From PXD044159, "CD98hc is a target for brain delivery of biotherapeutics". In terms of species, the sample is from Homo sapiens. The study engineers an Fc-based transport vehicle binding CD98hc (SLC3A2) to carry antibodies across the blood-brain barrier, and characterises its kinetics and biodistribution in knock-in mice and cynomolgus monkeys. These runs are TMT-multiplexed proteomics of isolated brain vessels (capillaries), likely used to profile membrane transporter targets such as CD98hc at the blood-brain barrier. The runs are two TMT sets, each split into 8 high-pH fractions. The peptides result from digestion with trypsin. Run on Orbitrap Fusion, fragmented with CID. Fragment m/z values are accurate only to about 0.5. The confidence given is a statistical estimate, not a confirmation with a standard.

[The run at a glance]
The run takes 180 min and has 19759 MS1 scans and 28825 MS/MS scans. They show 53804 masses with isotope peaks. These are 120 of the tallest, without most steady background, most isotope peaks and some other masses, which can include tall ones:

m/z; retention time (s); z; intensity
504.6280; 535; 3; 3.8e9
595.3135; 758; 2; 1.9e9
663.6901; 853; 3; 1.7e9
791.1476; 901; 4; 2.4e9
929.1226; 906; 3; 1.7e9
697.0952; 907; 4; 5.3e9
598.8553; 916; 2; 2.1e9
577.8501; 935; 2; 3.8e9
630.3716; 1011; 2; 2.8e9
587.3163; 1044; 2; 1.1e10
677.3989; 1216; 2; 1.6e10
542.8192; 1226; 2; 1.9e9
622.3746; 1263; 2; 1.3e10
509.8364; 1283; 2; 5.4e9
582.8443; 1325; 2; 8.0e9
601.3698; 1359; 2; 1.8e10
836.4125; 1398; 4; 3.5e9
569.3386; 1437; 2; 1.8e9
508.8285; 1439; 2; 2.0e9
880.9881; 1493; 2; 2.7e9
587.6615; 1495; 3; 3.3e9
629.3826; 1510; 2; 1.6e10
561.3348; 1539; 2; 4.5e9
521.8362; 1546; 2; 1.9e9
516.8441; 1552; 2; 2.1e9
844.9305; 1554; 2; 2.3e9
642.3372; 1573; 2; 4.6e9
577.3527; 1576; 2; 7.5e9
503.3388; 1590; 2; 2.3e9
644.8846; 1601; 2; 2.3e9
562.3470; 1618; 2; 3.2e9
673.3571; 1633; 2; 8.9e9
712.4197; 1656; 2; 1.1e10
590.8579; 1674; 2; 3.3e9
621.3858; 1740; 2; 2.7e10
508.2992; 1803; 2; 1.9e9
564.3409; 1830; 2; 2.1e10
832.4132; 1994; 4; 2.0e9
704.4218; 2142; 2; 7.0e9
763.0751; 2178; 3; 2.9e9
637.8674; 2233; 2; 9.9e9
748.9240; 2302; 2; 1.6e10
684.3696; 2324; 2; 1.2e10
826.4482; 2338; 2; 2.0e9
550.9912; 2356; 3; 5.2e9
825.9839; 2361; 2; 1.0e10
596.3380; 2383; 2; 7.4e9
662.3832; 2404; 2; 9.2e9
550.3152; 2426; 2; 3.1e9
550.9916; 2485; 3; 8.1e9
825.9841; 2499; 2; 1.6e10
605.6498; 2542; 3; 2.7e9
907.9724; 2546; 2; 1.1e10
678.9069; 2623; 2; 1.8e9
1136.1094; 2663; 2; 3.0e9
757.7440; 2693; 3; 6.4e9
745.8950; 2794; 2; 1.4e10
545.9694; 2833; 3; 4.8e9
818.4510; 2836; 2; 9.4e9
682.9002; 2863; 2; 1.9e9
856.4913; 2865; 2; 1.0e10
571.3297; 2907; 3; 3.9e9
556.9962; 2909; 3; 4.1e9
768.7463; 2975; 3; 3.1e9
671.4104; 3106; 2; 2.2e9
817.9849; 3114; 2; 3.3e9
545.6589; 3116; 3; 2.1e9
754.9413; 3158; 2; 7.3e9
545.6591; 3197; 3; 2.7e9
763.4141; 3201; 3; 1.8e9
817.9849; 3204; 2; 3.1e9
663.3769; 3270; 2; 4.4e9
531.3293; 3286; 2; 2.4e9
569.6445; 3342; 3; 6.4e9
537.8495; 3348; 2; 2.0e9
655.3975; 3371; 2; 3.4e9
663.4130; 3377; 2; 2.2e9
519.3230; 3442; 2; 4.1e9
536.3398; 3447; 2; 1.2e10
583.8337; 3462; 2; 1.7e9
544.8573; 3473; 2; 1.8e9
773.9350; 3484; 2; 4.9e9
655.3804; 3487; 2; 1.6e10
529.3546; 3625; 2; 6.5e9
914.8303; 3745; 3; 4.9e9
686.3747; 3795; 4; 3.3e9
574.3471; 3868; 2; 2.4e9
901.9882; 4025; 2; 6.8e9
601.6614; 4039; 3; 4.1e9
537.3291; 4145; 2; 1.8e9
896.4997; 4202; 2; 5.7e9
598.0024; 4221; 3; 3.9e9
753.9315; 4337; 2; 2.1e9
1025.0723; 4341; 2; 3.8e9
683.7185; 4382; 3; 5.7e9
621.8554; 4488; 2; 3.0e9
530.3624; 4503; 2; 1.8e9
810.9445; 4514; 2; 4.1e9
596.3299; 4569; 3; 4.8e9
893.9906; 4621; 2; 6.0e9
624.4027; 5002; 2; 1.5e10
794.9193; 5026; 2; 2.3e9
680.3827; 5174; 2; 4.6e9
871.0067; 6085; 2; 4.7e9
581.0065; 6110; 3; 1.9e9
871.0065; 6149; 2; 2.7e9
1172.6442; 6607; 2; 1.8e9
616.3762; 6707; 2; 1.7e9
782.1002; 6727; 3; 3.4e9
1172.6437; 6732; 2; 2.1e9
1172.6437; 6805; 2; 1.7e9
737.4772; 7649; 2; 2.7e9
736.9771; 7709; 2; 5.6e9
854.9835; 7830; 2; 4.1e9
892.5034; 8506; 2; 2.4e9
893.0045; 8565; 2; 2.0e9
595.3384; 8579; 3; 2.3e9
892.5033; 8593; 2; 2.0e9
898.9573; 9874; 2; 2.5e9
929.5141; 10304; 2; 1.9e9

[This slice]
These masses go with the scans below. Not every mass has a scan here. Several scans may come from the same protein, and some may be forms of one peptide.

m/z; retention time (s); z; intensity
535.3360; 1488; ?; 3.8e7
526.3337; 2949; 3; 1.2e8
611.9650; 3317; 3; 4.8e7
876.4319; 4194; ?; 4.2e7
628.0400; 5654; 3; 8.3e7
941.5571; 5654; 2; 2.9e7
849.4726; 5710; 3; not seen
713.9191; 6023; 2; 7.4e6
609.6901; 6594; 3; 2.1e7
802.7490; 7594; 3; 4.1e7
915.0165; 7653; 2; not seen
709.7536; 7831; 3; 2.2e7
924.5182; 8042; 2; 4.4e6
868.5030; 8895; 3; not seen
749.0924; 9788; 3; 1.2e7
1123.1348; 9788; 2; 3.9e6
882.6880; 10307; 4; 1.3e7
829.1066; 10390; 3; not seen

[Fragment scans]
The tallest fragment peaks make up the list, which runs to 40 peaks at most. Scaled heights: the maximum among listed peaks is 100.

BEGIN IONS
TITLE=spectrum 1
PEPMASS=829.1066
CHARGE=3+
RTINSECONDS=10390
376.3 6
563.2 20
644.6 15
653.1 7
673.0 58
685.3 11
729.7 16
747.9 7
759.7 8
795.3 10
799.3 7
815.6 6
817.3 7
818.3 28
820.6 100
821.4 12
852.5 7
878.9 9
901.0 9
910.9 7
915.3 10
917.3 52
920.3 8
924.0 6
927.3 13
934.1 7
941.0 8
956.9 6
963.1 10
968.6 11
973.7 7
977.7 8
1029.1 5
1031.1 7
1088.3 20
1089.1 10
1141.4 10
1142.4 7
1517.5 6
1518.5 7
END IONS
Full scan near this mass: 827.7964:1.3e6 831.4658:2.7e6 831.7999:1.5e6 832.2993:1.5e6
Possible sequences:
  FYDNIEDMIGYRPWPLVK[+229.1629], strong, 90%
Source protein: Sodium- and chloride-dependent betaine transporter (SLC6A12, P48065)
Marked peaks:
y_1	376.3
y_8++	644.6
b_5	653.1
y_9++	673.0
y_4	685.3
y_10++	729.7
b_12++	759.7
y_11++	795.3
y_12++	852.5
b_14++	901.0
y_13++	917.3
y_6	968.6
y_14++	973.7
y_16++	1088.3
b_9	1141.4
b_9 iso1	1142.4
b_12	1517.5
b_12 iso1	1518.5

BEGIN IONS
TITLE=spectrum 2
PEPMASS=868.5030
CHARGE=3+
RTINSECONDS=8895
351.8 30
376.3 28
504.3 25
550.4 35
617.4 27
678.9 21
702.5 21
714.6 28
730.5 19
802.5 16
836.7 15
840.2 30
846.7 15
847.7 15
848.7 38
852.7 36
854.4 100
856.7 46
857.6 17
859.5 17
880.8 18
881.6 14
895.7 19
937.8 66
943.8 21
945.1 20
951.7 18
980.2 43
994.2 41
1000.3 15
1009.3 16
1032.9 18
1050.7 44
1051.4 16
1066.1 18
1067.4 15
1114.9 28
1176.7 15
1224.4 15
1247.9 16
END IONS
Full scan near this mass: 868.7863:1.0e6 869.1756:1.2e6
Possible sequences:
  [+229.1629]-K[+229.1629]DPQGN[+0.9840]GTVAGFELLLQK[+229.1629], strong, 85%
  [+229.1629]-K[+229.1629]DPQ[+0.9840]GNGTVAGFELLLQK[+229.1629], very weak, 10%
Positional isomers that this scan does not fully resolve.
Source protein: Growth arrest-specific protein 7 (GAS7, O60861)
Marked peaks for the leading candidate:
b_2++	351.8
y_1	376.3
y_2	504.3
b_6++	550.4
y_3	617.4
b_9++	678.9
b_2	702.5
b_10++	714.6
y_4	730.5
b_13++	880.8
b_14++	937.8
y_16++	951.7
b_15++	994.2
y_17-H2O++	1000.3
y_17++	1009.3
b_16++	1050.7
b_17++	1114.9
y_8	1176.7
y_9	1247.9

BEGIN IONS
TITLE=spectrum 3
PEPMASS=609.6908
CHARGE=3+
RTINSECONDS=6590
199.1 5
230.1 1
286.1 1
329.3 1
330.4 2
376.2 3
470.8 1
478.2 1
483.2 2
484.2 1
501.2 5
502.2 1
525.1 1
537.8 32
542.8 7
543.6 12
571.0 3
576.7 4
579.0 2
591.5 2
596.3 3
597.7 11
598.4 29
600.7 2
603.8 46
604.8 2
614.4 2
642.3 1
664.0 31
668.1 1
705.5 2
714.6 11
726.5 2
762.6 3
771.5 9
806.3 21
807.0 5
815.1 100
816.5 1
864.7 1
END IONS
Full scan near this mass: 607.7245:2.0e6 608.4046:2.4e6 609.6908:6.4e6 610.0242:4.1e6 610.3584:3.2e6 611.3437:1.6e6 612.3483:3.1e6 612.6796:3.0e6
Possible sequences:
  VVSNTIEPLTLFHK[+229.1629], very strong, 99%
Source protein: Microtubule-associated protein 1A (MAP1A, P78559)
Marked peaks:
b_2	199.1
y_1	376.2
b_5	501.2
b_5 iso1	502.2
y_12-H2O+++	537.8
y_7++	542.8
y_13+++	576.7
b_6-H2O	596.3
y_8-H2O++	598.4
parent-H2O+++	603.8
y_9++	664.0
y_10++	714.6
y_11-H2O++	762.6
y_11++	771.5
y_12-H2O++ or y_12-NH3++	806.3
y_12++	815.1

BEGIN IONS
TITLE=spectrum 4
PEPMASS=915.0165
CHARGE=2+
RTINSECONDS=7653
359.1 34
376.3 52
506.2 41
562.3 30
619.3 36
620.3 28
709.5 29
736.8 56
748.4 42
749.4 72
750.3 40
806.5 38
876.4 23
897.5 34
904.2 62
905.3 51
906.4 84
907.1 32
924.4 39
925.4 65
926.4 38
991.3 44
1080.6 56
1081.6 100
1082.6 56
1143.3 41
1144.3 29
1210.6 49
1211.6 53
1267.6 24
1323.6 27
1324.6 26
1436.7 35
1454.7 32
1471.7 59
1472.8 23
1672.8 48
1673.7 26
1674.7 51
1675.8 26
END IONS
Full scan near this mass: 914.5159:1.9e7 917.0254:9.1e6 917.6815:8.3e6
Possible sequences:
  [+229.1629]-EFIEGVSQ[+0.9840]FSVK[+229.1629], very weak, 35%
  [+229.1629]-EFIEGVSQFSVK[+229.1629] isolated at M+1, very weak, 35%
Deamidation and a 13C precursor both add about 1 Da.
Source protein: Calcineurin subunit B type 1 (PPP3R1, P63098), if the peptide is right
Marked peaks for the leading candidate:
b_1	359.1
y_1	376.3
b_2	506.2
y_3	562.3
b_3	619.3
y_4	709.5
b_4	748.4
a_6	876.4
y_6	925.4
y_6 iso1	926.4
y_8	1081.6
y_8 iso1	1082.6
y_9	1210.6
b_9	1267.6
y_10	1323.6
y_10 iso1	1324.6
b_11-NH3	1436.7

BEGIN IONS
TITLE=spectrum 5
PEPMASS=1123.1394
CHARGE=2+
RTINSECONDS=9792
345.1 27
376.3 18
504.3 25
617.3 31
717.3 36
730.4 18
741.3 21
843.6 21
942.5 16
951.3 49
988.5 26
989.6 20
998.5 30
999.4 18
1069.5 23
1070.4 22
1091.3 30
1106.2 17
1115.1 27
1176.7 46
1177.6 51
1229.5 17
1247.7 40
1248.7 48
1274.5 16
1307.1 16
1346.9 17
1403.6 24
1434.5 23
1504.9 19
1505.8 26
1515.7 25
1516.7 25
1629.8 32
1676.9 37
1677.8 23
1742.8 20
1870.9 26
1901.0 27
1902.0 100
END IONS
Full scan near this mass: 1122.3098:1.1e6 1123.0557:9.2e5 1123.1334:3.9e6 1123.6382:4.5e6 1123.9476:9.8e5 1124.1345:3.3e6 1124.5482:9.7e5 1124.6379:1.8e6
Against scan 2, the neutral mass is about 358.22 Da lighter. Recurring here: that scan's y_1, y_2, y_3, y_4, y_8, y_9 and y_16++.
Possible sequences:
  [+229.1629]-DPQGNGTVAGFELLLQK[+229.1629], very strong, 99%
Source protein: Growth arrest-specific protein 7 (GAS7, O60861)
Marked peaks:
b_1	345.1
y_1	376.3
y_2	504.3
y_3	617.3
y_4	730.4
b_5	741.3
y_5	843.6
y_16++	951.3
b_8	998.5
b_8 iso1	999.4
b_9	1069.5
parent-NH3++	1115.1
y_8	1176.7
y_9	1247.7
y_10	1346.9
y_12	1504.9
b_13	1515.7
b_13 iso1	1516.7
y_16	1901.0

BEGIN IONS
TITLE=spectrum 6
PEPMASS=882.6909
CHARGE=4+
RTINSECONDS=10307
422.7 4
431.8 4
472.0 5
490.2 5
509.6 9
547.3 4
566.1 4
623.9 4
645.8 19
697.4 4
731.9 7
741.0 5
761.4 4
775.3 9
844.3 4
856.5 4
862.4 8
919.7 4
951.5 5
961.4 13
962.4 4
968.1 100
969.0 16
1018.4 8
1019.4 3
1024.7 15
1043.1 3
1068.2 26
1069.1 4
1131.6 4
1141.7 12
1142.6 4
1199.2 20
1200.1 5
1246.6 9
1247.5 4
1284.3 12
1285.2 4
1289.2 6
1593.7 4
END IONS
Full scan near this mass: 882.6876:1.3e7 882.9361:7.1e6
Possible sequences:
  [+229.1629]-PYGPMSVGLDFSLPGMEHVYGIPEHADNLR, very strong, 99%
Source protein: Neutral alpha-glucosidase AB (GANAB, Q14697)
Marked peaks:
b_2	490.2
b_8++	509.6
b_3	547.3
y_17+++	645.8
b_5	775.3
b_6-H2O	844.3
y_23+++	856.5
b_6	862.4
y_8	951.5
b_7	961.4
b_7 iso1	962.4
y_17++	968.1
b_8	1018.4
b_8 iso1	1019.4
y_18++	1024.7
y_19++	1068.2
b_9	1131.6
y_20++	1141.7
y_21++	1199.2
b_10	1246.6
b_10 iso1	1247.5
y_23++	1284.3
b_22++	1289.2
b_13	1593.7

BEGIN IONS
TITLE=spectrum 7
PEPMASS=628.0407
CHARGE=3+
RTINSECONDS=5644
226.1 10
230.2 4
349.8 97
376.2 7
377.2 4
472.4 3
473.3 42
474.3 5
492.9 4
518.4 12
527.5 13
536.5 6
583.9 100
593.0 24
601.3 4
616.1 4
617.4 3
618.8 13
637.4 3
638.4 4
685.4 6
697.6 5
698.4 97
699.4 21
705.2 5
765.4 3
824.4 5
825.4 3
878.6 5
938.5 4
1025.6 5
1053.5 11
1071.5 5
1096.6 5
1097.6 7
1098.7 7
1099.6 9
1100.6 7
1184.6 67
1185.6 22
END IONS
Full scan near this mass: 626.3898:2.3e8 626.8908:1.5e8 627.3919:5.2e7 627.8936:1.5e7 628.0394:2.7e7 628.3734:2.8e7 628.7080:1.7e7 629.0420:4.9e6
Possible sequences:
  [+229.1629]-QLITPDSSLPQPK[+229.1629], very strong, 99%
Source protein: Sodium- and chloride-dependent betaine transporter (SLC6A12, P48065)
Marked peaks:
y_4++	349.8
y_1	376.2
y_2	473.3
y_2 iso1	474.3
b_7++	492.9
b_8-H2O++	527.5
b_8++	536.5
b_9-H2O++	583.9
b_9++	593.0
y_3	601.3
b_4	685.4
y_4	698.4
y_4 iso1	699.4
b_5-NH3	765.4
b_8-H2O	1053.5
b_8	1071.5
b_9	1184.6
b_9 iso1	1185.6

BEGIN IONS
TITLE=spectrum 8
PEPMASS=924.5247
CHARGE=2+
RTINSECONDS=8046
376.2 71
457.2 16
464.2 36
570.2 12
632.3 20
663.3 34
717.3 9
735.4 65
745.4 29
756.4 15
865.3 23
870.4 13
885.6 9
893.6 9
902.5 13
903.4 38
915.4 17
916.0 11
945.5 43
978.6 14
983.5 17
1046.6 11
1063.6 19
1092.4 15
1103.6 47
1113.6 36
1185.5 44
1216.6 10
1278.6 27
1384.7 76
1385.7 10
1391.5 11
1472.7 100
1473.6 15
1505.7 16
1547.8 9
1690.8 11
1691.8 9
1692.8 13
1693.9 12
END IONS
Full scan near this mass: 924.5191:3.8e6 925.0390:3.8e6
Possible sequences:
  [+229.1629]-LNIWNISDTADK[+229.1629], strong, 90%
Source protein: WD repeat-containing protein 7 (WDR7, Q9Y4E6)
Marked peaks:
y_1	376.2
b_2	457.2
b_3	570.2
y_4	663.3
b_4	756.4
y_6	865.3
b_5	870.4
parent-H2O++	915.4
y_7	978.6
b_6	983.5
y_8	1092.4
b_8	1185.5
y_9	1278.6
y_10	1391.5
b_11	1472.7
b_11 iso1	1473.6
y_11	1505.7

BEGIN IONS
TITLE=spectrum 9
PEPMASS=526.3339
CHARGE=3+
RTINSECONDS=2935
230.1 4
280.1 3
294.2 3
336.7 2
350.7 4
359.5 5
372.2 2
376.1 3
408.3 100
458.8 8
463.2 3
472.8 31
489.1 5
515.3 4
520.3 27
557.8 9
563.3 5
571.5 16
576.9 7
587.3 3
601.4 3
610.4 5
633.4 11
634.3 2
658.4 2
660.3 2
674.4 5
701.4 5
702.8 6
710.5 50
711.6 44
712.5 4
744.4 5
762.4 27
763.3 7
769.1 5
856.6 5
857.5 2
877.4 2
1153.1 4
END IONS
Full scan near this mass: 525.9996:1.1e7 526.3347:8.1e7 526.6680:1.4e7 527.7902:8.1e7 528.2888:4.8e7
Possible sequences:
  [+229.1629]-K[+229.1629]LDELGSK[+229.1629], very strong, 99%
Source protein: Claudin-11 (CLDN11, O75508)
Marked peaks:
b_1++	294.2
b_2++	350.7
y_1	376.1
b_3++	408.3
y_2	463.2
b_4++	472.8
y_3	520.3
b_6++	557.8
b_1	587.3
b_7++	601.4
y_4	633.4
y_4 iso1	634.3
y_5-H2O	744.4
y_5	762.4
y_5 iso1	763.3
y_6	877.4

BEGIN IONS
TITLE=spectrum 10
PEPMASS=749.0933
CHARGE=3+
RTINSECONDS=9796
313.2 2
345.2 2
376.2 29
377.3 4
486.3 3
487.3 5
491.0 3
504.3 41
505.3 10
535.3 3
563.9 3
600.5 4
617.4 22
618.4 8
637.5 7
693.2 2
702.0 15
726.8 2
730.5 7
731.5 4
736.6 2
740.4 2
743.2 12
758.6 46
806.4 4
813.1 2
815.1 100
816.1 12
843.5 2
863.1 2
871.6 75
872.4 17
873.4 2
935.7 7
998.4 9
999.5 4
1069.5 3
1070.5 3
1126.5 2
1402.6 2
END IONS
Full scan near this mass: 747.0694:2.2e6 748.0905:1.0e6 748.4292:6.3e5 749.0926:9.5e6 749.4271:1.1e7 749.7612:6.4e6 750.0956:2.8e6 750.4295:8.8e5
The same neutral mass as scan 5, at another charge and at about the same time. The peaks in common include that scan's b_1, b_8, b_9, y_1, y_2, y_3, y_4 and y_5.
Possible sequences:
  [+229.1629]-DPQGNGTVAGFELLLQK[+229.1629], very strong, 99%
Source protein: Growth arrest-specific protein 7 (GAS7, O60861)
Marked peaks:
b_1	345.2
y_1	376.2
y_1 iso1	377.3
y_2-H2O	486.3
y_2	504.3
y_2 iso1	505.3
b_9++	535.3
b_10++	563.9
y_3	617.4
y_3 iso1	618.4
b_11++	637.5
b_12++	702.0
y_4	730.5
y_4 iso1	731.5
parent-H2O+++	743.2
b_13++	758.6
b_14++	815.1
y_5	843.5
b_15++	871.6
b_16++	935.7
b_8	998.4
b_8 iso1	999.5
b_9	1069.5
b_9 iso1	1070.5
b_10	1126.5
b_12	1402.6

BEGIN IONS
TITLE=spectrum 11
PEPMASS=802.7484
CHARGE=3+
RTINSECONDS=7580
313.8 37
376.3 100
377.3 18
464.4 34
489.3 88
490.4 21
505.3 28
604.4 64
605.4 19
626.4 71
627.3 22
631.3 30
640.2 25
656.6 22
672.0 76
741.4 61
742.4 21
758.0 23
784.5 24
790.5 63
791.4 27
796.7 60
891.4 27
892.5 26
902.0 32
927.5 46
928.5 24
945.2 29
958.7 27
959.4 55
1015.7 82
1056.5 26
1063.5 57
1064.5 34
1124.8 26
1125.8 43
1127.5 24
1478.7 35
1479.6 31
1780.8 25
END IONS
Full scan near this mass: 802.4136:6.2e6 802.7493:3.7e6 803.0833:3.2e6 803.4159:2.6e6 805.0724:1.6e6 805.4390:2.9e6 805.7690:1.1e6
Possible sequences:
  [+229.1629]-FGAVWTGDNTAEWDHLK[+229.1629] isolated at M+1, weak, 45%
  [+229.1629]-FGAVWTGDN[+0.9840]TAEWDHLK[+229.1629], very weak, 15%
Deamidation and a 13C precursor both add about 1 Da.
Source protein: Neutral alpha-glucosidase AB (GANAB, Q14697), if the peptide is right
Marked peaks for the leading candidate:
y_3++	313.8
y_1	376.3
y_5++	464.4
y_2	489.3
y_2 iso1	490.4
b_3	505.3
b_4	604.4
b_4 iso1	605.4
y_3	626.4
y_3 iso1	627.3
b_10++	640.2
y_9++	672.0
y_4	741.4
y_4 iso1	742.4
y_11++	758.0
b_5	790.5
b_5 iso1	791.4
parent-H2O+++	796.7
b_6	891.4
y_5	927.5
y_5 iso1	928.5
b_15++	959.4
b_16++	1015.7
y_6	1056.5
b_8	1063.5
b_8 iso1	1064.5
y_7	1127.5
b_12	1478.7
b_12 iso1	1479.6

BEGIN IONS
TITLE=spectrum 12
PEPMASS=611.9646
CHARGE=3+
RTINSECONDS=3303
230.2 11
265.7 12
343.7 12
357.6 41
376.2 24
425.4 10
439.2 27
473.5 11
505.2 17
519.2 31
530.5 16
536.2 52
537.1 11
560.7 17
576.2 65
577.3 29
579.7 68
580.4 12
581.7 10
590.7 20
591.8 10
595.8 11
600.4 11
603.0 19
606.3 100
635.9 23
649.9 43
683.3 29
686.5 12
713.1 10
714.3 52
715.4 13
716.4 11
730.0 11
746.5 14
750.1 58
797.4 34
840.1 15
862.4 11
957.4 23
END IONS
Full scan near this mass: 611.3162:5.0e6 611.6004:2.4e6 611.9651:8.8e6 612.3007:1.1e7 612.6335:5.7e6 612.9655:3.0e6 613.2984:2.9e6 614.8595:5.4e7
Possible sequences:
  [+229.1629]-EFAHYC[+57.0215]NFC[+57.0215]K[+229.1629], very strong, 99%
Source protein: Four and a half LIM domains protein 5 (FHL5, Q5TD97)
Marked peaks:
b_4++	357.6
y_1	376.2
b_5++	439.2
b_6++	519.2
y_2	536.2
y_2 iso1	537.1
y_6++	560.7
b_7++	576.2
parent-H2O+++	606.3
b_8++	649.9
y_3	683.3
b_4	714.3
b_4 iso1	715.4
b_9++	730.0
y_4	797.4
y_5	957.4

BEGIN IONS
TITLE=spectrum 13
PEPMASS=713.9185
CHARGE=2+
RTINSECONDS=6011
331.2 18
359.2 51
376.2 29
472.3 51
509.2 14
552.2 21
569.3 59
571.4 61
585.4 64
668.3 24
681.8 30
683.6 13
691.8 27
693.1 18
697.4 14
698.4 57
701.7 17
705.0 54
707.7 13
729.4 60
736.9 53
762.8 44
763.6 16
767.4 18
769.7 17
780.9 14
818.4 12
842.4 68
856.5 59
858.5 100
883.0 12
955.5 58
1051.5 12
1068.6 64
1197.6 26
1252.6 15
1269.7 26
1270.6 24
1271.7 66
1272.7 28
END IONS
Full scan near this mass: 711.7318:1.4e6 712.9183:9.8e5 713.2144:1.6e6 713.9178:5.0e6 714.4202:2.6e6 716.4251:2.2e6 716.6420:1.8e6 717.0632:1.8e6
Possible sequences:
  [+229.1629]-ELLIC[+57.0215]PPVTR, very strong, 99%
Source protein: WD repeat-containing protein 7 (WDR7, Q9Y4E6)
Marked peaks:
a_1	331.2
b_1	359.2
y_4 or b_2	472.3
y_5-NH3	552.2
y_5	569.3
b_3	585.4
b_4	698.4
parent-H2O++	705.0
y_6	729.4
y_7	842.4
b_5	858.5
y_8	955.5
y_9-NH3	1051.5
y_9	1068.6
b_9	1252.6

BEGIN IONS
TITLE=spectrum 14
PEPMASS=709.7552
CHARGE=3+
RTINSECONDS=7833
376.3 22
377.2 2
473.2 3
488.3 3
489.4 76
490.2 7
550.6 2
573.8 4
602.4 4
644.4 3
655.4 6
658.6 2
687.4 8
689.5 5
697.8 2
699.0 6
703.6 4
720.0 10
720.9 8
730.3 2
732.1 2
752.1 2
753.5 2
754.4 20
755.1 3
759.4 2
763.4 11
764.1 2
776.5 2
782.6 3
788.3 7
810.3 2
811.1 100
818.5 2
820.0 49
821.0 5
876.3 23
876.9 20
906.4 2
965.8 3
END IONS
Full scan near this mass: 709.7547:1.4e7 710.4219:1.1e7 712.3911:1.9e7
Possible sequences:
  [+229.1629]-VGLSTPPPPAYESIIK[+229.1629], strong, 90%
Source protein: Myc target protein 1 (MYCT1, Q8N699)
Marked peaks:
y_1	376.3
y_1 iso1	377.2
y_2	489.4
y_2 iso1	490.2
b_10++	573.8
y_3	602.4
b_11++	655.4
b_5	687.4
y_4	689.5
b_12++	720.0
b_13-H2O++	754.4
b_13++	763.4
b_14-H2O++	811.1
y_5	818.5
b_14++	820.0
b_15++	876.3

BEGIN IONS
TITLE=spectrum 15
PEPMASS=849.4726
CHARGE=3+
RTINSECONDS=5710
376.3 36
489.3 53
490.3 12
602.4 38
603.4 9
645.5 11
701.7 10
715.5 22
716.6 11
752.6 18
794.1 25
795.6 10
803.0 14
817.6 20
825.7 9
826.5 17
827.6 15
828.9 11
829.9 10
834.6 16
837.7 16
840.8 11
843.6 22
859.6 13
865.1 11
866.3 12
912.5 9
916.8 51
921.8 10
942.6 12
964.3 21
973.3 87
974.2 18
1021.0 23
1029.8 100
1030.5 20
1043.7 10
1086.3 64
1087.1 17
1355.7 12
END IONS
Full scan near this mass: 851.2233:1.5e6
Possible sequences:
  MPLATSTDHGHNLQTVQLLIK[+229.1629], strong, 90%
Source protein: Spectrin beta chain, non-erythrocytic 1 (SPTBN1, Q01082)
Marked peaks:
y_1	376.3
y_2	489.3
y_2 iso1	490.3
y_3	602.4
y_3 iso1	603.4
y_4	715.5
y_4 iso1	716.6
b_14++	752.6
b_15-H2O++	794.1
b_15++	803.0
y_5-NH3	826.5
y_5	843.6
b_17++	916.8
y_6	942.6
b_18++	973.3
b_19-NH3++ or b_19-H2O++	1021.0
b_19++	1029.8
y_7	1043.7
b_20++	1086.3

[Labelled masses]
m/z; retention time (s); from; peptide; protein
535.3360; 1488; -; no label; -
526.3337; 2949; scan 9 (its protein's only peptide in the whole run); [+229.1629]-K[+229.1629]LDELGSK[+229.1629]; CLDN11 (rests on one peptide)
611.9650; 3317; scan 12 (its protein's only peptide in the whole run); [+229.1629]-EFAHYC[+57.0215]NFC[+57.0215]K[+229.1629]; FHL5 (rests on one peptide)
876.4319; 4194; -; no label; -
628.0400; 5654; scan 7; [+229.1629]-QLITPDSSLPQPK[+229.1629]; SLC6A12
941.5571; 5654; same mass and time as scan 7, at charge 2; [+229.1629]-QLITPDSSLPQPK[+229.1629]; SLC6A12
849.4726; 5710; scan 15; MPLATSTDHGHNLQTVQLLIK[+229.1629]; SPTBN1
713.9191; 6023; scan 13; [+229.1629]-ELLIC[+57.0215]PPVTR; WDR7
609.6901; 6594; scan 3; VVSNTIEPLTLFHK[+229.1629]; MAP1A
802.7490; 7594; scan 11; [+229.1629]-FGAVWTGDNTAEWDHLK[+229.1629] isolated at M+1 (only a guess); GANAB, if the peptide is right
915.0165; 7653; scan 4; [+229.1629]-EFIEGVSQ[+0.9840]FSVK[+229.1629] (only a guess); PPP3R1, if the peptide is right
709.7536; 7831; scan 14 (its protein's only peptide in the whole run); [+229.1629]-VGLSTPPPPAYESIIK[+229.1629]; MYCT1 (rests on one peptide)
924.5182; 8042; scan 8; [+229.1629]-LNIWNISDTADK[+229.1629]; WDR7
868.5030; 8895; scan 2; [+229.1629]-K[+229.1629]DPQGN[+0.9840]GTVAGFELLLQK[+229.1629] (site uncertain); GAS7
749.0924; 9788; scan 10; [+229.1629]-DPQGNGTVAGFELLLQK[+229.1629]; GAS7
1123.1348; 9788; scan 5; [+229.1629]-DPQGNGTVAGFELLLQK[+229.1629]; GAS7
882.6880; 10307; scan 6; [+229.1629]-PYGPMSVGLDFSLPGMEHVYGIPEHADNLR; GANAB
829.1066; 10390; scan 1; FYDNIEDMIGYRPWPLVK[+229.1629]; SLC6A12

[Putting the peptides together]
- Scans 1 and 7: 2 peptides of Sodium- and chloride-dependent betaine transporter (SLC6A12, P48065). These scans cover residues 481-498 and 571-583 of its 614 residues.
- Scans 2, 5 and 10: 2 peptides of Growth arrest-specific protein 7 (GAS7, O60861). These scans cover residues 209-226 of its 476 residues.
- Scans 8 and 13: 2 peptides of WD repeat-containing protein 7 (WDR7, Q9Y4E6). These scans cover residues 322-331 and 353-364 of its 1490 residues.